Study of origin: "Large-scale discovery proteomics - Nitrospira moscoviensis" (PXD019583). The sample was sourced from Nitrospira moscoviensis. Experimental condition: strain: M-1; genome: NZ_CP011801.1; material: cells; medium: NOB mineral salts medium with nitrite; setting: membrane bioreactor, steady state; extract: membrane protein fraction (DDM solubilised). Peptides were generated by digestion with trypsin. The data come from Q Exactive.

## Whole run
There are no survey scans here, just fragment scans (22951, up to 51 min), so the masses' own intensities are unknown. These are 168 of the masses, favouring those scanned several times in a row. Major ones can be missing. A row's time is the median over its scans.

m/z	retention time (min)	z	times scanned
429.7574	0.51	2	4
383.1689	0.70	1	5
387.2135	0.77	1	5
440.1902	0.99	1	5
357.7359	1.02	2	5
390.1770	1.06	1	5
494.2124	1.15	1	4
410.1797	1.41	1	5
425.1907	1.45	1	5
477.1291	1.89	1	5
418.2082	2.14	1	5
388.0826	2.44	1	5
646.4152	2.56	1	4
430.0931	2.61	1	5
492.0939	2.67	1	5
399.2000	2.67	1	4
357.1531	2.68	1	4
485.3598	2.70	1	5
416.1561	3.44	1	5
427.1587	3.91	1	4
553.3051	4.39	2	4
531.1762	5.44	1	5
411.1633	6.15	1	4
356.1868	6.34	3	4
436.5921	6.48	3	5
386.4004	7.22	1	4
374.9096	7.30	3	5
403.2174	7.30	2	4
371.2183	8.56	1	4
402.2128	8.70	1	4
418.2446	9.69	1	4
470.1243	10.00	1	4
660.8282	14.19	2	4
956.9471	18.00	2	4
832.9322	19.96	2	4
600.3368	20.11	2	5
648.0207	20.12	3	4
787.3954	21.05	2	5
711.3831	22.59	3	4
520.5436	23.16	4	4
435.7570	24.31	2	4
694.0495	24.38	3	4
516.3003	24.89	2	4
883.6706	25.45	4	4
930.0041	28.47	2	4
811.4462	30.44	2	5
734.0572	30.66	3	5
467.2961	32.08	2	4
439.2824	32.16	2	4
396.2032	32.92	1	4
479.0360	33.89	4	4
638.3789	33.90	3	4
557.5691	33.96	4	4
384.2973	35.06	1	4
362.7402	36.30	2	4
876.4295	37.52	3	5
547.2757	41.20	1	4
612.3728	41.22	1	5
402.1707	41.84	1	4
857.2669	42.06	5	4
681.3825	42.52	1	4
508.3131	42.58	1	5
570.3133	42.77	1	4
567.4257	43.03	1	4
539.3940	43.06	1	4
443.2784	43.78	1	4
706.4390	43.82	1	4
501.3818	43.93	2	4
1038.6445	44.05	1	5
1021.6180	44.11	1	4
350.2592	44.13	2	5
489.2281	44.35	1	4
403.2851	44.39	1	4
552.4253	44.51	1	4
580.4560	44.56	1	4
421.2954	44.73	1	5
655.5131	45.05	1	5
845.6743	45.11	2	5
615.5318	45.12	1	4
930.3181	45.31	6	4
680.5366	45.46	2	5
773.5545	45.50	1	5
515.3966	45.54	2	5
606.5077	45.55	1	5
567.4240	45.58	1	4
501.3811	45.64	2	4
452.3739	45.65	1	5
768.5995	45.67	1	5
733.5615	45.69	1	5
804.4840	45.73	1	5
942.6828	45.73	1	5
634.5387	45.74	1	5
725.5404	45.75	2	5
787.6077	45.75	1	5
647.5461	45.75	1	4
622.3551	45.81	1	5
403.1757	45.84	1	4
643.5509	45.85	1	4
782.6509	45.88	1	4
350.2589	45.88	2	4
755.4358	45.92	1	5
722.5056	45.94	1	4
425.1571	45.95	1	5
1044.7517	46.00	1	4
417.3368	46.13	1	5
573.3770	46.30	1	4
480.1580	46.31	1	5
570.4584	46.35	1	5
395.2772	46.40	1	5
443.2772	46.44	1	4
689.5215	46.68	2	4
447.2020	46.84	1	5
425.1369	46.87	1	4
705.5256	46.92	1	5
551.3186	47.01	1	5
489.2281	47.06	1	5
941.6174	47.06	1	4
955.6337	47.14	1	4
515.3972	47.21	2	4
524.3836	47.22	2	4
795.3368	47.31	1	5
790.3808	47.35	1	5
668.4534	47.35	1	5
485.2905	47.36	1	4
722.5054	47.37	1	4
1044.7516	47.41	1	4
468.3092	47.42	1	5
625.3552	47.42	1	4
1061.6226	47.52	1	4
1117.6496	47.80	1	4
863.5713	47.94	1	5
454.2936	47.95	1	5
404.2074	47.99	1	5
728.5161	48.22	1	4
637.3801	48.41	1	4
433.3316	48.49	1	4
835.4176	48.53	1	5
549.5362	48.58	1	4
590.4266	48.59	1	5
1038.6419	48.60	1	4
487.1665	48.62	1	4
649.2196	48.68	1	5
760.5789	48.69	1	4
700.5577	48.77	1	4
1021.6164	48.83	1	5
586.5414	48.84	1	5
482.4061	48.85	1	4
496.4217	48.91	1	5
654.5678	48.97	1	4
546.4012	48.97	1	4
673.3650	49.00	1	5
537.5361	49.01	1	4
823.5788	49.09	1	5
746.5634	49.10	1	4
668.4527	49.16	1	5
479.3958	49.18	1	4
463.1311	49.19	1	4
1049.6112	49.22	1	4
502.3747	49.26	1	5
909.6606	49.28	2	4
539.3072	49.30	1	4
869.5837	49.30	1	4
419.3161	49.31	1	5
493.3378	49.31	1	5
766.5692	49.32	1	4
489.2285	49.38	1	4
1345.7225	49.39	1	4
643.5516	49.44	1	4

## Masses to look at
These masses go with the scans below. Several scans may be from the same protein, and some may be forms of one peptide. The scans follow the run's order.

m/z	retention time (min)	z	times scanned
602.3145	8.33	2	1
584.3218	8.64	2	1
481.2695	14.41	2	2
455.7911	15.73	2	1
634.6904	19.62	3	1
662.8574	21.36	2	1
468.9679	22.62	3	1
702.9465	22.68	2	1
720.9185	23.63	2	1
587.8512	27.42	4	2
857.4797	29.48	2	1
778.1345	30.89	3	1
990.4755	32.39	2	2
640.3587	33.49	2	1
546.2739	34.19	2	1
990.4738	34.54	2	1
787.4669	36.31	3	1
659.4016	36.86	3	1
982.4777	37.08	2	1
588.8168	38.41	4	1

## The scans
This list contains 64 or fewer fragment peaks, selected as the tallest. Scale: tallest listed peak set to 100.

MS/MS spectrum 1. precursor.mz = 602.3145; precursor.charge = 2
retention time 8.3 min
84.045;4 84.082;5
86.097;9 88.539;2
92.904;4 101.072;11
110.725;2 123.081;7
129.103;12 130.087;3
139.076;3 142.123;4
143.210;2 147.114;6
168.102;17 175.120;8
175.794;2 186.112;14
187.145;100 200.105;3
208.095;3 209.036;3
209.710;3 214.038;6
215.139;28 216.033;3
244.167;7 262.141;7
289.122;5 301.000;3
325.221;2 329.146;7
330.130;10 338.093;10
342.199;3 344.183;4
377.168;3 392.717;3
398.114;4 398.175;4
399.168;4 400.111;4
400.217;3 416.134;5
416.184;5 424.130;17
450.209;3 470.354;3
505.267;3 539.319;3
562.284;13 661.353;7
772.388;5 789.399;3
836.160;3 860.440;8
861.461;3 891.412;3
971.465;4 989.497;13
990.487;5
Peptide: TIEAQVGKDDK
Probability: 99%
Protein: Large ribosomal subunit protein bL9 (rplI, A0A0K2G6G8)
Assignments:
84.045;4[E-H2O immonium] 84.082;5[K-NH3 immonium]
86.097;9[L/I immonium] 88.539;2[none]
92.904;4[none] 101.072;11[Q immonium]
110.725;2[none] 123.081;7[none]
129.103;12[y1-H2O+] 130.087;3[y1-NH3+]
139.076;3[none] 142.123;4[none]
143.210;2[none] 147.114;6[y1+]
168.102;17[none] 175.120;8[none]
175.794;2[none] 186.112;14[none]
187.145;100[a2+] 200.105;3[internal AQ]
208.095;3[none] 209.036;3[none]
209.710;3[none] 214.038;6[none]
215.139;28[b2+] 216.033;3[none]
244.167;7[none] 262.141;7[y2+]
289.122;5[none] 301.000;3[none]
325.221;2[none] 329.146;7[internal EAQ]
330.130;10[none] 338.093;10[none]
342.199;3[none] 344.183;4[b3+]
377.168;3[y3+] 392.717;3[none]
398.114;4[none] 398.175;4[none]
399.168;4[none] 400.111;4[none]
400.217;3[internal VGKD] 416.134;5[none]
416.184;5[none] 424.130;17[none]
450.209;3[none] 470.354;3[none]
505.267;3[y4+] 539.319;3[none]
562.284;13[y5+] 661.353;7[y6+]
772.388;5[y7-NH3+] 789.399;3[none]
836.160;3[none] 860.440;8[y8+]
861.461;3[none] 891.412;3[none]
971.465;4[none] 989.497;13[y9+]
990.487;5[none]

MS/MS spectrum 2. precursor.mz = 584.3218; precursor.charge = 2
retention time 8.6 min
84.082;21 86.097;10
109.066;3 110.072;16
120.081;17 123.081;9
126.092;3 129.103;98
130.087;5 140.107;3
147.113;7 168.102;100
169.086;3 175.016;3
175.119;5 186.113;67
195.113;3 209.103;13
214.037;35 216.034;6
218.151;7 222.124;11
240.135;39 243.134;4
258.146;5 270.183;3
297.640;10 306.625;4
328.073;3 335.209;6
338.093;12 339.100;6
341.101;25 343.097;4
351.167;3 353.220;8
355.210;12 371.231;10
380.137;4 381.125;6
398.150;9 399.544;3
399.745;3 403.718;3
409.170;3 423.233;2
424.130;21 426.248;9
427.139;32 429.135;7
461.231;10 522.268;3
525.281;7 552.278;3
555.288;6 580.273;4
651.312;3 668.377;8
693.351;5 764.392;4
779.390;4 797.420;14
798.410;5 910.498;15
Peptide: EKLEIEAHAK
Probability: 99%
Protein: Large ribosomal subunit protein bL9 (rplI, A0A0K2G6G8)
Assignments:
84.082;21[K-NH3 immonium] 86.097;10[L/I immonium]
109.066;3[none] 110.072;16[H immonium]
120.081;17[none] 123.081;9[none]
126.092;3[none] 129.103;98[y1-H2O+]
130.087;5[y1-NH3+] 140.107;3[none]
147.113;7[y1+] 168.102;100[none]
169.086;3[none] 175.016;3[none]
175.119;5[none] 186.113;67[none]
195.113;3[none] 209.103;13[none]
214.037;35[none] 216.034;6[none]
218.151;7[y2+] 222.124;11[none]
240.135;39[b2-H2O+] 243.134;4[none]
258.146;5[b2+] 270.183;3[none]
297.640;10[none] 306.625;4[none]
328.073;3[none] 335.209;6[none]
338.093;12[none] 339.100;6[none]
341.101;25[none] 343.097;4[none]
351.167;3[none] 353.220;8[b3-H2O+]
355.210;12[y3+] 371.231;10[b3+]
380.137;4[none] 381.125;6[none]
398.150;9[none] 399.544;3[none]
399.745;3[none] 403.718;3[none]
409.170;3[none] 423.233;2[none]
424.130;21[none] 426.248;9[y4+]
427.139;32[none] 429.135;7[none]
461.231;10[none] 522.268;3[none]
525.281;7[none] 552.278;3[none]
555.288;6[y5+] 580.273;4[none]
651.312;3[none] 668.377;8[y6+]
693.351;5[none] 764.392;4[none]
779.390;4[none] 797.420;14[y7+]
798.410;5[none] 910.498;15[y8+]

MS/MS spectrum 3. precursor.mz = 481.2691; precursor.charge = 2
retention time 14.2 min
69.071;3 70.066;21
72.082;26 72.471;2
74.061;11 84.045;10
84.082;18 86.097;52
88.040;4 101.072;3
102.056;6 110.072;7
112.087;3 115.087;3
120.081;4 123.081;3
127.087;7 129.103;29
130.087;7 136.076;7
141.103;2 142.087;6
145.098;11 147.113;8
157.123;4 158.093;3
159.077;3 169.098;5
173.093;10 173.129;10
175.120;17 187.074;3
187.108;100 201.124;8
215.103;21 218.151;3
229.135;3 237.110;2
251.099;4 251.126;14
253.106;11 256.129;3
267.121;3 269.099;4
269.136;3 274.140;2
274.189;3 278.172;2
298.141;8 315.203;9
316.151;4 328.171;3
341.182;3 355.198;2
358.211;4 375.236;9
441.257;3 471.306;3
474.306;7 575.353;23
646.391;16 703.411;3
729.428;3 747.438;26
Peptide: DVTATVTVR
Probability: 99%
Protein: Large ribosomal subunit protein bL9 (rplI, A0A0K2G6G8)
Assignments:
69.071;3[none] 70.066;21[none]
72.082;26[V immonium] 72.471;2[none]
74.061;11[T immonium] 84.045;10[none]
84.082;18[none] 86.097;52[none]
88.040;4[a1+] 101.072;3[none]
102.056;6[none] 110.072;7[none]
112.087;3[R-NH3 immonium] 115.087;3[none]
120.081;4[none] 123.081;3[none]
127.087;7[none] 129.103;29[none]
130.087;7[none] 136.076;7[none]
141.103;2[none] 142.087;6[none]
145.098;11[internal TA-CO] 147.113;8[none]
157.123;4[none] 158.093;3[y1-NH3+]
159.077;3[none] 169.098;5[none]
173.093;10[internal TA] 173.129;10[internal VT-CO]
175.120;17[y1+] 187.074;3[none]
187.108;100[a2+] 201.124;8[internal VT]
215.103;21[b2+] 218.151;3[none]
229.135;3[none] 237.110;2[none]
251.099;4[none] 251.126;14[none]
253.106;11[none] 256.129;3[internal TAT-H2O]
267.121;3[none] 269.099;4[none]
269.136;3[none] 274.140;2[internal TAT]
274.189;3[y2+] 278.172;2[none]
298.141;8[b3-H2O+] 315.203;9[none]
316.151;4[b3+] 328.171;3[none]
341.182;3[none] 355.198;2[none]
358.211;4[y3-NH3+] 375.236;9[y3+]
441.257;3[none] 471.306;3[none]
474.306;7[y4+] 575.353;23[y5+]
646.391;16[y6+] 703.411;3[none]
729.428;3[y7-H2O+] 747.438;26[y7+]

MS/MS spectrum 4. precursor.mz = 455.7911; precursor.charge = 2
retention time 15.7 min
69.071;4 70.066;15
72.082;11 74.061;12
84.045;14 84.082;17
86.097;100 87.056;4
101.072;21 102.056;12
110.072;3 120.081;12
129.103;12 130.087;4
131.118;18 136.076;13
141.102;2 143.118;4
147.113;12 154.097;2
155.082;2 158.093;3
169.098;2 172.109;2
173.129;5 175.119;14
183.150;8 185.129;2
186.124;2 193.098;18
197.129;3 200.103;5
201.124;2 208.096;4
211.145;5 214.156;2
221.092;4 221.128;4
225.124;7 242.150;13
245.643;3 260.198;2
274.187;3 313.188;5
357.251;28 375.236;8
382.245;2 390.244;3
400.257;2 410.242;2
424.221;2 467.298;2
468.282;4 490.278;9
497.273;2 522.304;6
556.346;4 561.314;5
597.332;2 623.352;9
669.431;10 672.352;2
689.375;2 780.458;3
Peptide: IQLAQPIK
Probability: 99%
Protein: Large ribosomal subunit protein bL9 (rplI, A0A0K2G6G8)
Assignments:
69.071;4[none] 70.066;15[P immonium]
72.082;11[none] 74.061;12[none]
84.045;14[Q-NH3 immonium] 84.082;17[K-NH3 immonium]
86.097;100[L/I immonium] 87.056;4[none]
101.072;21[Q immonium] 102.056;12[none]
110.072;3[none] 120.081;12[none]
129.103;12[y1-H2O+] 130.087;4[y1-NH3+]
131.118;18[none] 136.076;13[none]
141.102;2[none] 143.118;4[none]
147.113;12[y1+] 154.097;2[none]
155.082;2[none] 158.093;3[none]
169.098;2[none] 172.109;2[none]
173.129;5[none] 175.119;14[none]
183.150;8[none] 185.129;2[none]
186.124;2[none] 193.098;18[none]
197.129;3[none] 200.103;5[none]
201.124;2[none] 208.096;4[none]
211.145;5[none] 214.156;2[a2+]
221.092;4[none] 221.128;4[none]
225.124;7[b2-NH3+] 242.150;13[b2+]
245.643;3[none] 260.198;2[y2+]
274.187;3[none] 313.188;5[internal QLA]
357.251;28[y3+] 375.236;8[none]
382.245;2[none] 390.244;3[none]
400.257;2[none] 410.242;2[internal LAQP]
424.221;2[none] 467.298;2[y4-H2O+]
468.282;4[y4-NH3+] 490.278;9[none]
497.273;2[none] 522.304;6[none]
556.346;4[y5+] 561.314;5[none]
597.332;2[none] 623.352;9[none]
669.431;10[y6+] 672.352;2[none]
689.375;2[none] 780.458;3[y7-NH3+]
Probably co-isolated: KGTLNTETFTVR, 3+, precursor 456.25. Ions: y1+ = 175.12, b2+ = 186.12, y2+ = 274.19, y3+ = 375.24, b4+ = 400.26, y4+ = 522.30, y5+ = 623.35

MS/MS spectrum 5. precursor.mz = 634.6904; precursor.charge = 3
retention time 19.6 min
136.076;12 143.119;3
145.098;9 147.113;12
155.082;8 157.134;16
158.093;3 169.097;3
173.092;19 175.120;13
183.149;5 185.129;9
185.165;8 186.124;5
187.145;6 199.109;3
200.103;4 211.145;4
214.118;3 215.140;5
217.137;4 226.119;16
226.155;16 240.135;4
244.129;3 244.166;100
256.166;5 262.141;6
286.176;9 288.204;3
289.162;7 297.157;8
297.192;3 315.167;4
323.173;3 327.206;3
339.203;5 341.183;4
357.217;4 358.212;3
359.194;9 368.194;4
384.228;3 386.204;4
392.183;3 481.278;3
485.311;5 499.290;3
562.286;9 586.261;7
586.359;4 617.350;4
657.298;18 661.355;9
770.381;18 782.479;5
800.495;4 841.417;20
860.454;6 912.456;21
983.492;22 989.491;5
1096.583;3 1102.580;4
Relative to scan 1, the neutral mass is about 698.43 Da heavier. Shared peaks include that scan's y1+, y2+, y5+, y6+, y8+ and y9+.
Peptide: KVSAVTLTIEAQVGKDDK
Probability: 90%
Protein: Large ribosomal subunit protein bL9 (rplI, A0A0K2G6G8)
Assignments:
136.076;12[none] 143.119;3[none]
145.098;9[none] 147.113;12[y1+]
155.082;8[none] 157.134;16[none]
158.093;3[none] 169.097;3[none]
173.092;19[none] 175.120;13[none]
183.149;5[none] 185.129;9[none]
185.165;8[none] 186.124;5[none]
187.145;6[none] 199.109;3[none]
200.103;4[none] 211.145;4[b2-NH3+]
214.118;3[none] 215.140;5[none]
217.137;4[none] 226.119;16[none]
226.155;16[none] 240.135;4[none]
244.129;3[y2-H2O+] 244.166;100[none]
256.166;5[none] 262.141;6[y2+]
286.176;9[none] 288.204;3[none]
289.162;7[none] 297.157;8[none]
297.192;3[b3-H2O+] 315.167;4[none]
323.173;3[none] 327.206;3[none]
339.203;5[none] 341.183;4[none]
357.217;4[none] 358.212;3[none]
359.194;9[none] 368.194;4[none]
384.228;3[none] 386.204;4[y7-H2O++]
392.183;3[none] 481.278;3[none]
485.311;5[b5+] 499.290;3[none]
562.286;9[y5+] 586.261;7[none]
586.359;4[b6+] 617.350;4[none]
657.298;18[none] 661.355;9[y6+]
770.381;18[none] 782.479;5[b8-H2O+]
800.495;4[b8+] 841.417;20[none]
860.454;6[y8+] 912.456;21[none]
983.492;22[none] 989.491;5[y9+]
1096.583;3[none] 1102.580;4[y10+]

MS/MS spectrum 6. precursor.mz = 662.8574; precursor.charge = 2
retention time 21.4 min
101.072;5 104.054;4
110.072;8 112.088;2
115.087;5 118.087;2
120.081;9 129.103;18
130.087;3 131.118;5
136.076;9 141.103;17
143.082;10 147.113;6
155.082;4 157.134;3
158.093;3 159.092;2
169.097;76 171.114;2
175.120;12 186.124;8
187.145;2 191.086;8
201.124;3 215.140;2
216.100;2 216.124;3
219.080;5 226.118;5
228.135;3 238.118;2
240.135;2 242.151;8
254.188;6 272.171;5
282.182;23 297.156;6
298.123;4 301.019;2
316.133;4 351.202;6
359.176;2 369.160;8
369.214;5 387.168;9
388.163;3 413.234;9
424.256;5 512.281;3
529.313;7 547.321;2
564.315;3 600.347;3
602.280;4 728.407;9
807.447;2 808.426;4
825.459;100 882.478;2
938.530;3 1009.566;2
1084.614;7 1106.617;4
Peptide: SMPALPGAAPAVSR
Probability: 99%
Protein: NADH-quinone oxidoreductase, membrane subunit M (nuoM, A0A0K2G7P2)
Assignments:
101.072;5[none] 104.054;4[M immonium]
110.072;8[none] 112.088;2[R-NH3 immonium]
115.087;5[none] 118.087;2[none]
120.081;9[none] 129.103;18[none]
130.087;3[none] 131.118;5[none]
136.076;9[none] 141.103;17[none]
143.082;10[none] 147.113;6[none]
155.082;4[none] 157.134;3[none]
158.093;3[y1-NH3+] 159.092;2[none]
169.097;76[none] 171.114;2[none]
175.120;12[y1+] 186.124;8[none]
187.145;2[none] 191.086;8[a2+]
201.124;3[none] 215.140;2[none]
216.100;2[none] 216.124;3[none]
219.080;5[b2+] 226.118;5[internal PGA]
228.135;3[none] 238.118;2[none]
240.135;2[internal AAP] 242.151;8[none]
254.188;6[none] 272.171;5[none]
282.182;23[internal PAL] 297.156;6[internal PGAA]
298.123;4[b3-H2O+] 301.019;2[none]
316.133;4[b3+] 351.202;6[none]
359.176;2[a4+] 369.160;8[b4-H2O+]
369.214;5[none] 387.168;9[b4+]
388.163;3[none] 413.234;9[y9++]
424.256;5[none] 512.281;3[y5-NH3+]
529.313;7[y5+] 547.321;2[none]
564.315;3[none] 600.347;3[y6+]
602.280;4[none] 728.407;9[y8+]
807.447;2[y9-H2O+] 808.426;4[y9-NH3+]
825.459;100[y9+] 882.478;2[none]
938.530;3[none] 1009.566;2[none]
1084.614;7[none] 1106.617;4[none]

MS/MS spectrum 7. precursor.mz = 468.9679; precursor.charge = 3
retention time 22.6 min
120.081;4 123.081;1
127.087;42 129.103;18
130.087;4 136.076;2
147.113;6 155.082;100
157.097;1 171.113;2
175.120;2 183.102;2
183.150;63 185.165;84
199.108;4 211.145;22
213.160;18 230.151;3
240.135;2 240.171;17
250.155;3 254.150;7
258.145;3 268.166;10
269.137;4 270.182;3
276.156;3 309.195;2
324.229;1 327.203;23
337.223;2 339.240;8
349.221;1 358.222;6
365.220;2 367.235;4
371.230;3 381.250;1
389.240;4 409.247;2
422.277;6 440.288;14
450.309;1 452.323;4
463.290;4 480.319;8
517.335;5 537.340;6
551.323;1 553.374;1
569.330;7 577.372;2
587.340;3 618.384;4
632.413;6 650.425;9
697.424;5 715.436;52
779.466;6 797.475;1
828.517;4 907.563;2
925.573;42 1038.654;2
Peptide: IVGPIPLPTKIEK
Probability: 99%
Protein: Small ribosomal subunit protein uS10 (rpsJ, A0A0K2G9K4)
Assignments:
120.081;4[none] 123.081;1[none]
127.087;42[none] 129.103;18[y1-H2O+]
130.087;4[y1-NH3+] 136.076;2[none]
147.113;6[y1+] 155.082;100[none]
157.097;1[none] 171.113;2[none]
175.120;2[none] 183.102;2[none]
183.150;63[none] 185.165;84[a2+]
199.108;4[none] 211.145;22[none]
213.160;18[b2+] 230.151;3[none]
240.135;2[none] 240.171;17[none]
250.155;3[none] 254.150;7[internal VGP]
258.145;3[y2-H2O+] 268.166;10[internal GPI]
269.137;4[none] 270.182;3[b3+]
276.156;3[y2+] 309.195;2[internal PTK-H2O]
324.229;1[internal IPL] 327.203;23[internal PTK]
337.223;2[none] 339.240;8[a4+]
349.221;1[b4-H2O+] 358.222;6[y6++]
365.220;2[internal GPIP] 367.235;4[b4+]
371.230;3[y3-H2O+] 381.250;1[none]
389.240;4[y3+] 409.247;2[internal PLPT]
422.277;6[none] 440.288;14[internal LPTK]
450.309;1[none] 452.323;4[a5+]
463.290;4[y8++] 480.319;8[b5+]
517.335;5[y4+] 537.340;6[internal PLPTK]
551.323;1[none] 553.374;1[none]
569.330;7[internal PTKIE] 577.372;2[b6+]
587.340;3[none] 618.384;4[y5+]
632.413;6[none] 650.425;9[internal PLPTKI]
697.424;5[y6-H2O+] 715.436;52[y6+]
779.466;6[none] 797.475;1[none]
828.517;4[y7+] 907.563;2[y8-H2O+]
925.573;42[y8+] 1038.654;2[y9+]

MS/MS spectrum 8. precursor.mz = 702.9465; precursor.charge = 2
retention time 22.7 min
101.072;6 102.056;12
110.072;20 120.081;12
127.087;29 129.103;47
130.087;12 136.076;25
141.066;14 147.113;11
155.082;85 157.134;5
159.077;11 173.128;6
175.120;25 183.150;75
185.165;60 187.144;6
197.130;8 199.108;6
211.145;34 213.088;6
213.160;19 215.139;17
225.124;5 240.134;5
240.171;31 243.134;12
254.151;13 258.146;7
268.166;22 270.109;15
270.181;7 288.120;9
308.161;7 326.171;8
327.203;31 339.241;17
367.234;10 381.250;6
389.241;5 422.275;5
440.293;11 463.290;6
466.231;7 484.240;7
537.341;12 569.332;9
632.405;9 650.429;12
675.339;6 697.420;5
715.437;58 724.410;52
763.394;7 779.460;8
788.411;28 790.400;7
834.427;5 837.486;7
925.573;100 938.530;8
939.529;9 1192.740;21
Same neutral mass as scan 7, at another charge and at about the same time. The peaks in common include that scan's b2+, b3+, b4+, y1+, y3+, y6+, y8+ and y8++.
Peptide: IVGPIPLPTKIEK
Probability: 99%
Protein: Small ribosomal subunit protein uS10 (rpsJ, A0A0K2G9K4)
Assignments:
101.072;6[none] 102.056;12[E immonium]
110.072;20[none] 120.081;12[none]
127.087;29[none] 129.103;47[y1-H2O+]
130.087;12[y1-NH3+] 136.076;25[none]
141.066;14[none] 147.113;11[y1+]
155.082;85[none] 157.134;5[none]
159.077;11[none] 173.128;6[none]
175.120;25[none] 183.150;75[none]
185.165;60[a2+] 187.144;6[none]
197.130;8[none] 199.108;6[none]
211.145;34[none] 213.088;6[none]
213.160;19[b2+] 215.139;17[none]
225.124;5[none] 240.134;5[none]
240.171;31[none] 243.134;12[none]
254.151;13[internal VGP] 258.146;7[y2-H2O+]
268.166;22[internal GPI] 270.109;15[none]
270.181;7[b3+] 288.120;9[none]
308.161;7[none] 326.171;8[none]
327.203;31[internal PTK] 339.241;17[a4+]
367.234;10[b4+] 381.250;6[none]
389.241;5[y3+] 422.275;5[none]
440.293;11[none] 463.290;6[y8++]
466.231;7[none] 484.240;7[none]
537.341;12[internal PLPTK] 569.332;9[internal PTKIE]
632.405;9[none] 650.429;12[internal PLPTKI]
675.339;6[none] 697.420;5[y6-H2O+]
715.437;58[y6+] 724.410;52[none]
763.394;7[none] 779.460;8[none]
788.411;28[none] 790.400;7[none]
834.427;5[none] 837.486;7[none]
925.573;100[y8+] 938.530;8[none]
939.529;9[none] 1192.740;21[y11+]

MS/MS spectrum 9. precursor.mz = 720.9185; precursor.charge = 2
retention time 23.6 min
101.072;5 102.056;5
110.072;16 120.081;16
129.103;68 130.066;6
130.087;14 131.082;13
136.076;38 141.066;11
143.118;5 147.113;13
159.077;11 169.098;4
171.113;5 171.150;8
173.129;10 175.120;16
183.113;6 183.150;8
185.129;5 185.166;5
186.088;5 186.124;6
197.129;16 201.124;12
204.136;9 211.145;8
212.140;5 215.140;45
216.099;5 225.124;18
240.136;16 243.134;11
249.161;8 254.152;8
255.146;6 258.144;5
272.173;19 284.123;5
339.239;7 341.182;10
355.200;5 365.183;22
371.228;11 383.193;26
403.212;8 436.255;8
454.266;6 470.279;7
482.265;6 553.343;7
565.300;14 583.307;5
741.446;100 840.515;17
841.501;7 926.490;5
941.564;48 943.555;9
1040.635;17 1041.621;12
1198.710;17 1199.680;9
Peptide: ELGTVTVPIKMPR
Probability: 99%
Protein: Large ribosomal subunit protein bL9 (rplI, A0A0K2G6G8)
Assignments:
101.072;5[none] 102.056;5[a1+]
110.072;16[none] 120.081;16[none]
129.103;68[none] 130.066;6[none]
130.087;14[none] 131.082;13[internal GT-CO]
136.076;38[none] 141.066;11[internal GT-H2O]
143.118;5[internal LG-CO] 147.113;13[none]
159.077;11[internal GT] 169.098;4[none]
171.113;5[internal LG] 171.150;8[none]
173.129;10[internal TV-CO] 175.120;16[y1+]
183.113;6[internal TV-H2O] 183.150;8[internal PI-CO]
185.129;5[none] 185.166;5[none]
186.088;5[none] 186.124;6[none]
197.129;16[internal VP] 201.124;12[internal TV]
204.136;9[none] 211.145;8[internal PI]
212.140;5[none] 215.140;45[a2+]
216.099;5[none] 225.124;18[b2-H2O+]
240.136;16[internal GTV-H2O] 243.134;11[b2+]
249.161;8[none] 254.152;8[none]
255.146;6[y2-NH3+] 258.144;5[internal GTV]
272.173;19[y2+] 284.123;5[none]
339.239;7[internal PIK] 341.182;10[none]
355.200;5[none] 365.183;22[none]
371.228;11[y6++] 383.193;26[b4-H2O+]
403.212;8[y3+] 436.255;8[none]
454.266;6[none] 470.279;7[internal PIKM]
482.265;6[b5-H2O+] 553.343;7[none]
565.300;14[none] 583.307;5[b6-H2O+]
741.446;100[y6+] 840.515;17[y7+]
841.501;7[none] 926.490;5[none]
941.564;48[y8+] 943.555;9[none]
1040.635;17[y9+] 1041.621;12[none]
1198.710;17[y11+] 1199.680;9[none]

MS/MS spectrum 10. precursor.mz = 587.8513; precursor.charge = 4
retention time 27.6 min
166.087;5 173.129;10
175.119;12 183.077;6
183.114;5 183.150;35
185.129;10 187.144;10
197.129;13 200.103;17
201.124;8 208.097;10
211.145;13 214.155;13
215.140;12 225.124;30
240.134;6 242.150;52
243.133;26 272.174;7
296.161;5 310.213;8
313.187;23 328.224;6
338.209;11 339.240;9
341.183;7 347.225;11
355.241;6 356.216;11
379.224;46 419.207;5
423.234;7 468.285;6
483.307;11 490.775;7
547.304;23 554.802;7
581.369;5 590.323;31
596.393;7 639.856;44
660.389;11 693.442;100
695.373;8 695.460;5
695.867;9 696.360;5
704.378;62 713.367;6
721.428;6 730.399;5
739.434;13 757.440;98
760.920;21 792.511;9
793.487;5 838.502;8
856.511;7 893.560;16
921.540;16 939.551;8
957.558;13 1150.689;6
Peptide: IQLAQPIKELGTVTVPIKM[+15.9949]PR
Probability: 90%
Protein: Large ribosomal subunit protein bL9 (rplI, A0A0K2G6G8)
Assignments:
166.087;5[none] 173.129;10[none]
175.119;12[y1+] 183.077;6[none]
183.114;5[none] 183.150;35[none]
185.129;10[none] 187.144;10[none]
197.129;13[none] 200.103;17[none]
201.124;8[none] 208.097;10[none]
211.145;13[none] 214.155;13[a2+]
215.140;12[none] 225.124;30[b2-NH3+]
240.134;6[none] 242.150;52[b2+]
243.133;26[none] 272.174;7[y2+]
296.161;5[none] 310.213;8[internal VPI]
313.187;23[internal QLA] 328.224;6[none]
338.209;11[b3-NH3+] 339.240;9[internal PIK]
341.183;7[none] 347.225;11[y6-CH4SO++]
355.241;6[none] 356.216;11[none]
379.224;46[y6++] 419.207;5[y3+]
423.234;7[none] 468.285;6[internal PIKE]
483.307;11[y4-CH4SO+] 490.775;7[none]
547.304;23[y4+] 554.802;7[none]
581.369;5[internal PIKEL] 590.323;31[none]
596.393;7[y5-CH4SO+] 639.856;44[none]
660.389;11[y5+] 693.442;100[y6-CH4SO+]
695.373;8[none] 695.460;5[none]
695.867;9[none] 696.360;5[none]
704.378;62[none] 713.367;6[none]
721.428;6[none] 730.399;5[none]
739.434;13[none] 757.440;98[y6+]
760.920;21[none] 792.511;9[y7-CH4SO+]
793.487;5[none] 838.502;8[none]
856.511;7[y7+] 893.560;16[y8-CH4SO+]
921.540;16[none] 939.551;8[y8-H2O+]
957.558;13[y8+] 1150.689;6[none]

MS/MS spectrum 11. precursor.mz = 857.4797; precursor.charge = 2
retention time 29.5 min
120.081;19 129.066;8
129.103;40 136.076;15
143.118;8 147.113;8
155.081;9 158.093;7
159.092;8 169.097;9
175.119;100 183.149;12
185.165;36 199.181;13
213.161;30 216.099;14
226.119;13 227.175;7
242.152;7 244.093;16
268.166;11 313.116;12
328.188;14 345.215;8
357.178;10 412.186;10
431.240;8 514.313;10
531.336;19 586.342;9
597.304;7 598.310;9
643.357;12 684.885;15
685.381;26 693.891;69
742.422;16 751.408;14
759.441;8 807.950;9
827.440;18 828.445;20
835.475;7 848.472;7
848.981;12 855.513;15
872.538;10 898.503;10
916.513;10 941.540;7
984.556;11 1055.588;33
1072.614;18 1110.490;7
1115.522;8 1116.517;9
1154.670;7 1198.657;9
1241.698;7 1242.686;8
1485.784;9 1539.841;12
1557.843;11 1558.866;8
Peptide: VLDQSVAEIVETVRR
Probability: 99%
Protein: Small ribosomal subunit protein uS10 (rpsJ, A0A0K2G9K4)
Assignments:
120.081;19[none] 129.066;8[none]
129.103;40[none] 136.076;15[none]
143.118;8[none] 147.113;8[none]
155.081;9[none] 158.093;7[y1-NH3+]
159.092;8[none] 169.097;9[none]
175.119;100[y1+] 183.149;12[none]
185.165;36[a2+] 199.181;13[none]
213.161;30[b2+] 216.099;14[internal QS]
226.119;13[none] 227.175;7[none]
242.152;7[none] 244.093;16[internal DQ]
268.166;11[none] 313.116;12[none]
328.188;14[b3+] 345.215;8[none]
357.178;10[internal LDQ] 412.186;10[none]
431.240;8[none] 514.313;10[y4-NH3+]
531.336;19[y4+] 586.342;9[y10++]
597.304;7[none] 598.310;9[none]
643.357;12[y5-NH3+] 684.885;15[y12-H2O++]
685.381;26[y12-NH3++] 693.891;69[y12++]
742.422;16[y6-NH3+] 751.408;14[y13++]
759.441;8[y6+] 807.950;9[y14++]
827.440;18[none] 828.445;20[none]
835.475;7[none] 848.472;7[prec-H2O++]
848.981;12[prec-NH3++] 855.513;15[y7-NH3+]
872.538;10[y7+] 898.503;10[none]
916.513;10[none] 941.540;7[none]
984.556;11[y8-NH3+] 1055.588;33[y9-NH3+]
1072.614;18[y9+] 1110.490;7[none]
1115.522;8[none] 1116.517;9[none]
1154.670;7[y10-NH3+] 1198.657;9[none]
1241.698;7[y11-NH3+] 1242.686;8[none]
1485.784;9[none] 1539.841;12[b14+]
1557.843;11[none] 1558.866;8[none]

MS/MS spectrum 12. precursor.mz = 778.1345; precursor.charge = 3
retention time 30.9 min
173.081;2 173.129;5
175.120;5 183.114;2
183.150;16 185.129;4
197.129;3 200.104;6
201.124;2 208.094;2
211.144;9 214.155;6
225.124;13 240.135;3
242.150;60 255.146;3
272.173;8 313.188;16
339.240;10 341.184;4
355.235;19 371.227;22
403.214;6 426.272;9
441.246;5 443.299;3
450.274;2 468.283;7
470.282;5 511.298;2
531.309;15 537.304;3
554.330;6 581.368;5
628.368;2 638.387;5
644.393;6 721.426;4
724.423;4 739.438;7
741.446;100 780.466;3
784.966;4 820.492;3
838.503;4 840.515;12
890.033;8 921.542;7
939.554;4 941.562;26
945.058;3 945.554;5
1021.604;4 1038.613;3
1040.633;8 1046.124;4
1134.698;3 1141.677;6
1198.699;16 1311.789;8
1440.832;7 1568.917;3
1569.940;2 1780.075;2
Relative to scan 10, the neutral mass is about 15.99 Da lighter. Shared peaks include scan 10's b2+, y1+ and y2+. Moved by the same mass, divided by the ion's charge: that scan's y3+ to 403.21, y4+ to 531.31, y5+ to 644.39, y6+ to 741.45, y6++ to 371.23.
Peptide: IQLAQPIKELGTVTVPIKMPR
Probability: 99%
Protein: Large ribosomal subunit protein bL9 (rplI, A0A0K2G6G8)
Assignments:
173.081;2[none] 173.129;5[internal TV-CO]
175.120;5[y1+] 183.114;2[internal TV-H2O]
183.150;16[internal PI-CO] 185.129;4[internal LA]
197.129;3[internal VP] 200.104;6[internal AQ]
201.124;2[internal TV] 208.094;2[none]
211.144;9[internal PI] 214.155;6[a2+]
225.124;13[b2-NH3+] 240.135;3[none]
242.150;60[b2+] 255.146;3[y2-NH3+]
272.173;8[y2+] 313.188;16[internal QLA]
339.240;10[internal PIK] 341.184;4[none]
355.235;19[b3+] 371.227;22[y6++]
403.214;6[y3+] 426.272;9[b4+]
441.246;5[internal QLAQ] 443.299;3[none]
450.274;2[none] 468.283;7[internal PIKE]
470.282;5[internal PIKM] 511.298;2[none]
531.309;15[y4+] 537.304;3[b5-NH3+]
554.330;6[b5+] 581.368;5[internal PIKEL]
628.368;2[none] 638.387;5[internal PIKELG]
644.393;6[y5+] 721.426;4[none]
724.423;4[y6-NH3+] 739.438;7[none]
741.446;100[y6+] 780.466;3[none]
784.966;4[y14++] 820.492;3[none]
838.503;4[none] 840.515;12[y7+]
890.033;8[y16++] 921.542;7[none]
939.554;4[none] 941.562;26[y8+]
945.058;3[y17-H2O++] 945.554;5[y17-NH3++]
1021.604;4[b9+] 1038.613;3[none]
1040.633;8[y9+] 1046.124;4[y19++]
1134.698;3[b10+] 1141.677;6[y10+]
1198.699;16[y11+] 1311.789;8[y12+]
1440.832;7[y13+] 1568.917;3[y14+]
1569.940;2[none] 1780.075;2[none]

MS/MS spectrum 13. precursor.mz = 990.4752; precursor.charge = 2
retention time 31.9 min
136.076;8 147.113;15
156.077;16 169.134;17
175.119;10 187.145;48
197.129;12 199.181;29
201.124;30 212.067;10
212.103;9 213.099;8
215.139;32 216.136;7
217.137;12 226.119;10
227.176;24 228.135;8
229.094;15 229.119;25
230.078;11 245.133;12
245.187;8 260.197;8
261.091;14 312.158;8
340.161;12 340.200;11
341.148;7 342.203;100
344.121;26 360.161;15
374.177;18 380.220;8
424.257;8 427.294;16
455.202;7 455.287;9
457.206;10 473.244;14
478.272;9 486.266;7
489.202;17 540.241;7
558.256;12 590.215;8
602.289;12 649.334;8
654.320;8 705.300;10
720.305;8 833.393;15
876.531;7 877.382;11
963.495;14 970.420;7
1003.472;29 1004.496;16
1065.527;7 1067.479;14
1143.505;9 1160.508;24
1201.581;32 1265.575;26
Peptide: LLDIMEPTPETM[+15.9949]DSLMK
Probability: 95%
Protein: Small ribosomal subunit protein uS10 (rpsJ, A0A0K2G9K4)
Assignments:
136.076;8[none] 147.113;15[y1+]
156.077;16[none] 169.134;17[none]
175.119;10[none] 187.145;48[none]
197.129;12[none] 199.181;29[a2+]
201.124;30[none] 212.067;10[none]
212.103;9[none] 213.099;8[none]
215.139;32[none] 216.136;7[none]
217.137;12[none] 226.119;10[none]
227.176;24[b2+] 228.135;8[none]
229.094;15[none] 229.119;25[none]
230.078;11[none] 245.133;12[none]
245.187;8[none] 260.197;8[none]
261.091;14[none] 312.158;8[none]
340.161;12[none] 340.200;11[none]
341.148;7[none] 342.203;100[b3+]
344.121;26[none] 360.161;15[internal DIM]
374.177;18[internal IME] 380.220;8[none]
424.257;8[none] 427.294;16[a4+]
455.202;7[none] 455.287;9[b4+]
457.206;10[none] 473.244;14[internal LDIM]
478.272;9[y4+] 486.266;7[none]
489.202;17[internal DIME] 540.241;7[none]
558.256;12[none] 590.215;8[internal PETM[+15.9949]D]
602.289;12[none] 649.334;8[none]
654.320;8[none] 705.300;10[none]
720.305;8[none] 833.393;15[none]
876.531;7[none] 877.382;11[y15++]
963.495;14[none] 970.420;7[y8+]
1003.472;29[y9-CH4SO+] 1004.496;16[none]
1065.527;7[none] 1067.479;14[y9+]
1143.505;9[none] 1160.508;24[none]
1201.581;32[y11-CH4SO+] 1265.575;26[y11+]

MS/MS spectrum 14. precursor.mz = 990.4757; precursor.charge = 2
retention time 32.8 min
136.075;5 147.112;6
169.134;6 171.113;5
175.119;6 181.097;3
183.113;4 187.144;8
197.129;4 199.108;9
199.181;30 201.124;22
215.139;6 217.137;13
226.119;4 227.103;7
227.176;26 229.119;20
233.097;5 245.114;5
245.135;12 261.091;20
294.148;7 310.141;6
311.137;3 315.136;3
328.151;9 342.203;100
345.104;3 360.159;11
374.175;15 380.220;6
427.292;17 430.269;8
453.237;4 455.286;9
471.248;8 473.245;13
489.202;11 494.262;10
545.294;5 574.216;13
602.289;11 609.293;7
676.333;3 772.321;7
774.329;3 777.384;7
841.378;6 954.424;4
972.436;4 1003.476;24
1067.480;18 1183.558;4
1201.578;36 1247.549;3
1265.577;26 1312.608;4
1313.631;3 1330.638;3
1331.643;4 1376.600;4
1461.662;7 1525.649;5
Same precursor as scan 13. A modification may sit on another residue here, which would move the fragments between the two sites. The peaks in common include scan 13's b2+, b3+, b4+, y1+, y9+ and y11+.
Peptide: LLDIMEPTPETMDSLM[+15.9949]K
Probability: 99%
Protein: Small ribosomal subunit protein uS10 (rpsJ, A0A0K2G9K4)
Assignments:
136.075;5[none] 147.112;6[y1+]
169.134;6[none] 171.113;5[none]
175.119;6[none] 181.097;3[none]
183.113;4[none] 187.144;8[none]
197.129;4[none] 199.108;9[none]
199.181;30[a2+] 201.124;22[none]
215.139;6[none] 217.137;13[none]
226.119;4[none] 227.103;7[none]
227.176;26[b2+] 229.119;20[none]
233.097;5[none] 245.114;5[none]
245.135;12[none] 261.091;20[none]
294.148;7[y2+] 310.141;6[internal EPT-H2O]
311.137;3[none] 315.136;3[none]
328.151;9[internal EPT] 342.203;100[b3+]
345.104;3[none] 360.159;11[internal DIM]
374.175;15[internal IME] 380.220;6[none]
427.292;17[a4+] 430.269;8[y4-CH4SO+]
453.237;4[none] 455.286;9[b4+]
471.248;8[none] 473.245;13[internal LDIM]
489.202;11[internal DIME] 494.262;10[y4+]
545.294;5[y5-CH4SO+] 574.216;13[internal PETMD]
602.289;11[none] 609.293;7[y5+]
676.333;3[y6-CH4SO+] 772.321;7[none]
774.329;3[none] 777.384;7[y7-CH4SO+]
841.378;6[y7+] 954.424;4[none]
972.436;4[none] 1003.476;24[y9-CH4SO+]
1067.480;18[y9+] 1183.558;4[none]
1201.578;36[y11-CH4SO+] 1247.549;3[y11-H2O+]
1265.577;26[y11+] 1312.608;4[none]
1313.631;3[none] 1330.638;3[none]
1331.643;4[none] 1376.600;4[y12-H2O+]
1461.662;7[y13-CH4SO+] 1525.649;5[y13+]

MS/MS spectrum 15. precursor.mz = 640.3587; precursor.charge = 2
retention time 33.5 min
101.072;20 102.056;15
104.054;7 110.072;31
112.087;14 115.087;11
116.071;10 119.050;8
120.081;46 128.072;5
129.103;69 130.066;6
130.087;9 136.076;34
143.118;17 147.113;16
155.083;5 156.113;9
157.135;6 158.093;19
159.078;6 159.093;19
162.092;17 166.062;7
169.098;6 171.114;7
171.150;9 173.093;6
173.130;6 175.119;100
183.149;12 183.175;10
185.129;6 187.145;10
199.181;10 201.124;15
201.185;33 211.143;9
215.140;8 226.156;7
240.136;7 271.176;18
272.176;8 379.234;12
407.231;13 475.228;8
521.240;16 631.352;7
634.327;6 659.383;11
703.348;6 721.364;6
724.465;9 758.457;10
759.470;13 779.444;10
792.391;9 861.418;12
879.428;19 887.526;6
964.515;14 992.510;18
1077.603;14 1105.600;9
Peptide: no confident match

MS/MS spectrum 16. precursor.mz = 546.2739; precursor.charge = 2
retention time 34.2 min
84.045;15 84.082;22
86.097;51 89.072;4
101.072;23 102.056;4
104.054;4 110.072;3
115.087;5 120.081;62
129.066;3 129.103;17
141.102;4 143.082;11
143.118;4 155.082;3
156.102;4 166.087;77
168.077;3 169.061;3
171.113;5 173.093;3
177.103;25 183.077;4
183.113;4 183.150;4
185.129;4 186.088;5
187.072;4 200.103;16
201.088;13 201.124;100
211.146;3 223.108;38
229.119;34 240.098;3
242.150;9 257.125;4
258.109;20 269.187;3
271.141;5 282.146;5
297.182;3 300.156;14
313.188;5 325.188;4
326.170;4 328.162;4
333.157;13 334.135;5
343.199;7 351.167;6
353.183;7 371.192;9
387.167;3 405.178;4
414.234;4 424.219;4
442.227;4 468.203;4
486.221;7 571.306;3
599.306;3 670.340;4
Peptide: DIAEGLAAQGF
Probability: 99%
Protein: Large ribosomal subunit protein bL9 (rplI, A0A0K2G6G8)
Assignments:
84.045;15[E-H2O immonium] 84.082;22[none]
86.097;51[L/I immonium] 89.072;4[none]
101.072;23[Q immonium] 102.056;4[E immonium]
104.054;4[none] 110.072;3[none]
115.087;5[internal AA-CO] 120.081;62[F immonium]
129.066;3[none] 129.103;17[none]
141.102;4[none] 143.082;11[internal AA]
143.118;4[internal GL-CO] 155.082;3[none]
156.102;4[none] 166.087;77[y1+]
168.077;3[none] 169.061;3[internal EG-H2O]
171.113;5[internal GL] 173.093;3[internal AE-CO]
177.103;25[none] 183.077;4[internal AE-H2O]
183.113;4[none] 183.150;4[none]
185.129;4[internal IA] 186.088;5[internal QG]
187.072;4[internal EG] 200.103;16[internal AQ]
201.088;13[internal AE] 201.124;100[a2+]
211.146;3[none] 223.108;38[y2+]
229.119;34[b2+] 240.098;3[internal AEG-H2O]
242.150;9[internal GLA] 257.125;4[internal AQG]
258.109;20[internal AEG] 269.187;3[none]
271.141;5[internal AAQ] 282.146;5[b3-H2O+]
297.182;3[none] 300.156;14[b3+]
313.188;5[internal GLAA] 325.188;4[none]
326.170;4[none] 328.162;4[internal AAQG]
333.157;13[y3-H2O+] 334.135;5[none]
343.199;7[none] 351.167;6[y3+]
353.183;7[none] 371.192;9[internal IAEG]
387.167;3[none] 405.178;4[y4-NH3+]
414.234;4[none] 424.219;4[none]
442.227;4[none] 468.203;4[none]
486.221;7[b5+] 571.306;3[a6+]
599.306;3[b6+] 670.340;4[b7+]

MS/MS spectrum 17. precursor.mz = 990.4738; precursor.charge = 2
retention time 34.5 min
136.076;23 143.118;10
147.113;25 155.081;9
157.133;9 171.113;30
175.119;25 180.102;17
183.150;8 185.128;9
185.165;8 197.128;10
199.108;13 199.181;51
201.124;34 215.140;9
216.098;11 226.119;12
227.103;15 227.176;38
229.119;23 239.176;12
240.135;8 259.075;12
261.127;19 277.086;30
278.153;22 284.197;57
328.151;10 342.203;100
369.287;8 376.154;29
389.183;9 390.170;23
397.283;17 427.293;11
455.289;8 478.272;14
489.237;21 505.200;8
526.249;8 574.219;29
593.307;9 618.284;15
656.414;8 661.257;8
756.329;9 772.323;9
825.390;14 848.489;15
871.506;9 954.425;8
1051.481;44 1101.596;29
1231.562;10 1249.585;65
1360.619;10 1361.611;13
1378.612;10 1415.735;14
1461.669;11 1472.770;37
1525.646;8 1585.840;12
Same precursor as scan 13, but 3 min later. A modification may sit on another residue here, which would move the fragments between the two sites. Shared peaks include that scan's b2+, b3+, b4+, y1+ and y4+.
Peptide: LLDIM[+15.9949]EPTPETMDSLMK
Probability: 99%
Protein: Small ribosomal subunit protein uS10 (rpsJ, A0A0K2G9K4)
Assignments:
136.076;23[none] 143.118;10[none]
147.113;25[y1+] 155.081;9[none]
157.133;9[none] 171.113;30[none]
175.119;25[none] 180.102;17[none]
183.150;8[none] 185.128;9[none]
185.165;8[none] 197.128;10[none]
199.108;13[none] 199.181;51[a2+]
201.124;34[none] 215.140;9[none]
216.098;11[none] 226.119;12[none]
227.103;15[none] 227.176;38[b2+]
229.119;23[none] 239.176;12[none]
240.135;8[none] 259.075;12[none]
261.127;19[y2-NH3+] 277.086;30[none]
278.153;22[y2+] 284.197;57[none]
328.151;10[internal EPT] 342.203;100[b3+]
369.287;8[none] 376.154;29[internal DIM[+15.9949]]
389.183;9[none] 390.170;23[internal IM[+15.9949]E]
397.283;17[none] 427.293;11[a4+]
455.289;8[b4+] 478.272;14[y4+]
489.237;21[internal LDIM[+15.9949]] 505.200;8[internal DIM[+15.9949]E]
526.249;8[y9++] 574.219;29[internal PETMD]
593.307;9[y5+] 618.284;15[none]
656.414;8[none] 661.257;8[none]
756.329;9[none] 772.323;9[none]
825.390;14[y7+] 848.489;15[none]
871.506;9[none] 954.425;8[y8+]
1051.481;44[y9+] 1101.596;29[none]
1231.562;10[y11-H2O+] 1249.585;65[y11+]
1360.619;10[y12-H2O+] 1361.611;13[y12-NH3+]
1378.612;10[y12+] 1415.735;14[none]
1461.669;11[y13-CH4SO+] 1472.770;37[none]
1525.646;8[y13+] 1585.840;12[none]

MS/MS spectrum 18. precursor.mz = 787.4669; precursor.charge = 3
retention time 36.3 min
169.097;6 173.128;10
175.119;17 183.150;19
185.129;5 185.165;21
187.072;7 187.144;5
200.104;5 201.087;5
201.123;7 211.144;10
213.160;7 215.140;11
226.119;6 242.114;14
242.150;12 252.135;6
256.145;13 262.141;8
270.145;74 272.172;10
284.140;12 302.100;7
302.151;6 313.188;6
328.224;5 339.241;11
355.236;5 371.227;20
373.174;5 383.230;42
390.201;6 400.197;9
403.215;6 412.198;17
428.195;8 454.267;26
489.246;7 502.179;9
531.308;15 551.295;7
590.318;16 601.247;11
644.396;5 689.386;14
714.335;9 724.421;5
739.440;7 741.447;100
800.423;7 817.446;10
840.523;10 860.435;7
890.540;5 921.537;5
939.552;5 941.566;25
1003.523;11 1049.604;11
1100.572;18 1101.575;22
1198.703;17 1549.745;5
Compared with scan 12, the neutral mass is about 28.00 Da heavier. Shared peaks include scan 12's y3+, y4+, y5+, y6+, y6++, y7+, y8+ and y11+. Shifted by that mass: scan 12's b2+ to 270.15, b3+ to 383.23, b4+ to 454.27, b9+ to 1049.60.
Peptide: [+27.9949]-IQLAQPIKELGTVTVPIKMPR
Probability: 90%
Protein: Large ribosomal subunit protein bL9 (rplI, A0A0K2G6G8)
Assignments:
169.097;6[none] 173.128;10[internal TV-CO]
175.119;17[y1+] 183.150;19[internal PI-CO]
185.129;5[internal LA] 185.165;21[none]
187.072;7[none] 187.144;5[none]
200.104;5[internal AQ] 201.087;5[none]
201.123;7[internal TV] 211.144;10[internal PI]
213.160;7[none] 215.140;11[none]
226.119;6[internal QP] 242.114;14[none]
242.150;12[a2+] 252.135;6[b2-H2O+]
256.145;13[none] 262.141;8[none]
270.145;74[b2+] 272.172;10[y2+]
284.140;12[none] 302.100;7[none]
302.151;6[none] 313.188;6[internal QLA]
328.224;5[none] 339.241;11[internal PIK]
355.236;5[a3+] 371.227;20[y6++]
373.174;5[none] 383.230;42[b3+]
390.201;6[none] 400.197;9[none]
403.215;6[y3+] 412.198;17[none]
428.195;8[none] 454.267;26[b4+]
489.246;7[none] 502.179;9[none]
531.308;15[y4+] 551.295;7[none]
590.318;16[none] 601.247;11[none]
644.396;5[y5+] 689.386;14[none]
714.335;9[none] 724.421;5[y6-NH3+]
739.440;7[none] 741.447;100[y6+]
800.423;7[none] 817.446;10[none]
840.523;10[y7+] 860.435;7[none]
890.540;5[none] 921.537;5[none]
939.552;5[none] 941.566;25[y8+]
1003.523;11[none] 1049.604;11[b9+]
1100.572;18[none] 1101.575;22[none]
1198.703;17[y11+] 1549.745;5[none]

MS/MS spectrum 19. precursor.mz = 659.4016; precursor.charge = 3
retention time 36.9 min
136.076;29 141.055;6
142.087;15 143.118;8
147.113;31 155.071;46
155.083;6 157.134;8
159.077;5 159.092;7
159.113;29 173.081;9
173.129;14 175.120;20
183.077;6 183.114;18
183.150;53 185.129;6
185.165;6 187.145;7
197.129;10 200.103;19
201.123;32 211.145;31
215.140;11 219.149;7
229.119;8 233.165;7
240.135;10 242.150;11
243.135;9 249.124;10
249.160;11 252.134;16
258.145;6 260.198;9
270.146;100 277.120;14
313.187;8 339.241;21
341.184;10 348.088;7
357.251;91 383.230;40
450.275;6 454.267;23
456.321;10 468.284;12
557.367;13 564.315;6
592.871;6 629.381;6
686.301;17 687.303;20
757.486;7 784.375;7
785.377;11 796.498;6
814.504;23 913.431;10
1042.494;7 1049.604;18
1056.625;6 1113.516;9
Against scan 18, this peptide measures about 384.20 Da lighter. Recurring here: that scan's b2+, b3+, b4+ and b9+. Shifted by that mass: that scan's y4+ to 147.11 (y1+ here), y5+ to 260.20 (y2+ here), y6+ to 357.25 (y3+ here), y7+ to 456.32 (y4+ here), y8+ to 557.37 (y5+ here).
Peptide: [+27.9949]-IQLAQPIKELGTVTVPIK
Probability: 90%
Protein: Large ribosomal subunit protein bL9 (rplI, A0A0K2G6G8)
Assignments:
136.076;29[none] 141.055;6[none]
142.087;15[b1+] 143.118;8[none]
147.113;31[y1+] 155.071;46[none]
155.083;6[none] 157.134;8[internal LA-CO]
159.077;5[internal GT] 159.092;7[none]
159.113;29[none] 173.081;9[none]
173.129;14[internal TV-CO] 175.120;20[none]
183.077;6[none] 183.114;18[internal TV-H2O]
183.150;53[internal PI-CO] 185.129;6[internal LA]
185.165;6[none] 187.145;7[none]
197.129;10[internal VP] 200.103;19[internal AQ]
201.123;32[internal TV] 211.145;31[internal PI]
215.140;11[internal EL-CO] 219.149;7[none]
229.119;8[none] 233.165;7[none]
240.135;10[internal KE-H2O] 242.150;11[a2+]
243.135;9[internal EL] 249.124;10[none]
249.160;11[none] 252.134;16[b2-H2O+]
258.145;6[internal KE] 260.198;9[y2+]
270.146;100[b2+] 277.120;14[none]
313.187;8[internal QLA] 339.241;21[y3-H2O+]
341.184;10[none] 348.088;7[none]
357.251;91[y3+] 383.230;40[b3+]
450.275;6[none] 454.267;23[b4+]
456.321;10[y4+] 468.284;12[internal PIKE]
557.367;13[y5+] 564.315;6[b5-H2O+]
592.871;6[y11++] 629.381;6[none]
686.301;17[none] 687.303;20[none]
757.486;7[y7+] 784.375;7[none]
785.377;11[none] 796.498;6[y8-H2O+]
814.504;23[y8+] 913.431;10[none]
1042.494;7[none] 1049.604;18[b9+]
1056.625;6[y10+] 1113.516;9[none]

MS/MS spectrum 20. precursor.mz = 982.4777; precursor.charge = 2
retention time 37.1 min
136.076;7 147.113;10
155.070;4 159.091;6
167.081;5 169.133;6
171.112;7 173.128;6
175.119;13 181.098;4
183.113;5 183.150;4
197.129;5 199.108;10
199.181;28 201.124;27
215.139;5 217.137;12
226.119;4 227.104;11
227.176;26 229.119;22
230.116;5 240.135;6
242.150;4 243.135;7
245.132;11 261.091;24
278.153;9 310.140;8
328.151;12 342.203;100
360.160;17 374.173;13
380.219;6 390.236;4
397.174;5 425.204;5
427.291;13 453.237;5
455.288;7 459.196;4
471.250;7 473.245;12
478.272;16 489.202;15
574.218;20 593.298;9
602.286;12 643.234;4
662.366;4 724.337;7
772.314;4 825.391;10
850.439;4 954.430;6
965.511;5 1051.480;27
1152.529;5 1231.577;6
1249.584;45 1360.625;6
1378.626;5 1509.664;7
Against scan 17, this peptide measures about 15.99 Da lighter. Shared peaks include scan 17's y2+, y4+, y5+, y7+, y8+, y9+, y11+ and y12+. Moved by the same mass: that scan's y13+ to 1509.66.
Peptide: LLDIMEPTPETMDSLMK
Probability: 99%
Protein: Small ribosomal subunit protein uS10 (rpsJ, A0A0K2G9K4)
Assignments:
136.076;7[none] 147.113;10[y1+]
155.070;4[none] 159.091;6[none]
167.081;5[none] 169.133;6[none]
171.112;7[internal PT-CO] 173.128;6[internal SL-CO]
175.119;13[none] 181.098;4[internal PT-H2O]
183.113;5[internal SL-H2O] 183.150;4[none]
197.129;5[none] 199.108;10[internal PT]
199.181;28[a2+] 201.124;27[internal SL]
215.139;5[none] 217.137;12[internal IM-CO]
226.119;4[none] 227.104;11[internal EP]
227.176;26[b2+] 229.119;22[internal LD]
230.116;5[none] 240.135;6[none]
242.150;4[none] 243.135;7[none]
245.132;11[internal IM] 261.091;24[internal ME]
278.153;9[y2+] 310.140;8[internal EPT-H2O]
328.151;12[internal EPT] 342.203;100[b3+]
360.160;17[internal DIM] 374.173;13[internal IME]
380.219;6[none] 390.236;4[none]
397.174;5[none] 425.204;5[internal EPTP]
427.291;13[a4+] 453.237;5[none]
455.288;7[b4+] 459.196;4[none]
471.250;7[none] 473.245;12[internal LDIM]
478.272;16[y4+] 489.202;15[internal DIME]
574.218;20[internal PETMD] 593.298;9[y5+]
602.286;12[none] 643.234;4[none]
662.366;4[none] 724.337;7[y6+]
772.314;4[none] 825.391;10[y7+]
850.439;4[none] 954.430;6[y8+]
965.511;5[none] 1051.480;27[y9+]
1152.529;5[y10+] 1231.577;6[y11-H2O+]
1249.584;45[y11+] 1360.625;6[y12-H2O+]
1378.626;5[y12+] 1509.664;7[y13+]

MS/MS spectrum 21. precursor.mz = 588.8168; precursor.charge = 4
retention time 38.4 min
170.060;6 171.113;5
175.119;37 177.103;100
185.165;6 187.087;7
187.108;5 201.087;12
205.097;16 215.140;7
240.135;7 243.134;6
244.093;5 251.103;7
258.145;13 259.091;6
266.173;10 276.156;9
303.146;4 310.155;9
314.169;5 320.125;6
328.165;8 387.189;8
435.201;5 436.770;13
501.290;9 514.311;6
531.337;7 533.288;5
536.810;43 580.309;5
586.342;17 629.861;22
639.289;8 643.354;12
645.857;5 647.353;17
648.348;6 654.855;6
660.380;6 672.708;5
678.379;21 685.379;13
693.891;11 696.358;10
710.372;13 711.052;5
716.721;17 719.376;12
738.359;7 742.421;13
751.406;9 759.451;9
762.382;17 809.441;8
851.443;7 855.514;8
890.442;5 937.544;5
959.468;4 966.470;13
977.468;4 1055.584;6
Against scan 11, this peptide measures about 638.29 Da heavier. Recurring here: that scan's y1+, y4+, y6+, y10++, y12++ and y13++. Moved by the same mass: scan 11's b2+ to 851.44 (b7+ here), b3+ to 966.47 (b8+ here).
Peptide: GFDYRVLDQSVAEIVETVRR
Probability: 99%
Protein: Small ribosomal subunit protein uS10 (rpsJ, A0A0K2G9K4)
Assignments:
170.060;6[none] 171.113;5[internal VA]
175.119;37[y1+] 177.103;100[a2+]
185.165;6[none] 187.087;7[b2-H2O+]
187.108;5[internal SV] 201.087;12[internal AE]
205.097;16[b2+] 215.140;7[internal EI-CO]
240.135;7[internal SVA-H2O] 243.134;6[internal EI]
244.093;5[internal DQ] 251.103;7[none]
258.145;13[internal SVA] 259.091;6[none]
266.173;10[y4++] 276.156;9[none]
303.146;4[none] 310.155;9[none]
314.169;5[none] 320.125;6[b3+]
328.165;8[none] 387.189;8[internal SVAE]
435.201;5[internal DYR] 436.770;13[y7++]
501.290;9[y8++] 514.311;6[y4-NH3+]
531.337;7[y4+] 533.288;5[none]
536.810;43[y9++] 580.309;5[none]
586.342;17[y10++] 629.861;22[y11++]
639.289;8[b5+] 643.354;12[y5-NH3+]
645.857;5[none] 647.353;17[none]
648.348;6[none] 654.855;6[none]
660.380;6[y5+] 672.708;5[none]
678.379;21[y17+++] 685.379;13[y12-NH3++]
693.891;11[y12++] 696.358;10[none]
710.372;13[none] 711.052;5[none]
716.721;17[y18+++] 719.376;12[none]
738.359;7[b6+] 742.421;13[y6-NH3+]
751.406;9[y13++] 759.451;9[y6+]
762.382;17[none] 809.441;8[none]
851.443;7[b7+] 855.514;8[y7-NH3+]
890.442;5[none] 937.544;5[none]
959.468;4[none] 966.470;13[b8+]
977.468;4[none] 1055.584;6[y9-NH3+]

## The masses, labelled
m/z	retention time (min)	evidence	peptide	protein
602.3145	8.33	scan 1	TIEAQVGKDDK	rplI
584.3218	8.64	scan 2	EKLEIEAHAK	rplI
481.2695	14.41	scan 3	DVTATVTVR	rplI
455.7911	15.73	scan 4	IQLAQPIK	rplI
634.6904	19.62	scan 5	KVSAVTLTIEAQVGKDDK	rplI
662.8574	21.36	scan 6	SMPALPGAAPAVSR	nuoM
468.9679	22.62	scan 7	IVGPIPLPTKIEK	rpsJ
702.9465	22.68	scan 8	IVGPIPLPTKIEK	rpsJ
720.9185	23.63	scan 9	ELGTVTVPIKMPR	rplI
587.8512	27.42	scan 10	IQLAQPIKELGTVTVPIKM[+15.9949]PR	rplI
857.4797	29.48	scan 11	VLDQSVAEIVETVRR	rpsJ
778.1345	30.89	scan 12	IQLAQPIKELGTVTVPIKMPR	rplI
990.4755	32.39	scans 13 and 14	LLDIMEPTPETMDSLM[+15.9949]K	rpsJ
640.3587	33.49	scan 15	unassigned	-
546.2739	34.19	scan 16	DIAEGLAAQGF	rplI
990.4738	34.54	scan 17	LLDIM[+15.9949]EPTPETMDSLMK	rpsJ
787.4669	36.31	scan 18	[+27.9949]-IQLAQPIKELGTVTVPIKMPR	rplI
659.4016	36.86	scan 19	[+27.9949]-IQLAQPIKELGTVTVPIK	rplI
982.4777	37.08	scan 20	LLDIMEPTPETMDSLMK	rpsJ
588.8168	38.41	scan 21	GFDYRVLDQSVAEIVETVRR	rpsJ

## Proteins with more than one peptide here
- Scans 1, 2, 3, 4, 5, 9, 10, 12, 16, 18 and 19: 9 peptides of Large ribosomal subunit protein bL9 (rplI, A0A0K2G6G8). These scans cover residues 61-88, 97-107 and 114-143 of its 158 residues.
- Scans 7, 8, 11, 13, 14, 17, 20 and 21: 4 peptides of Small ribosomal subunit protein uS10 (rpsJ, A0A0K2G9K4). These scans cover residues 13-32, 37-49 and 74-90 of its 103 residues.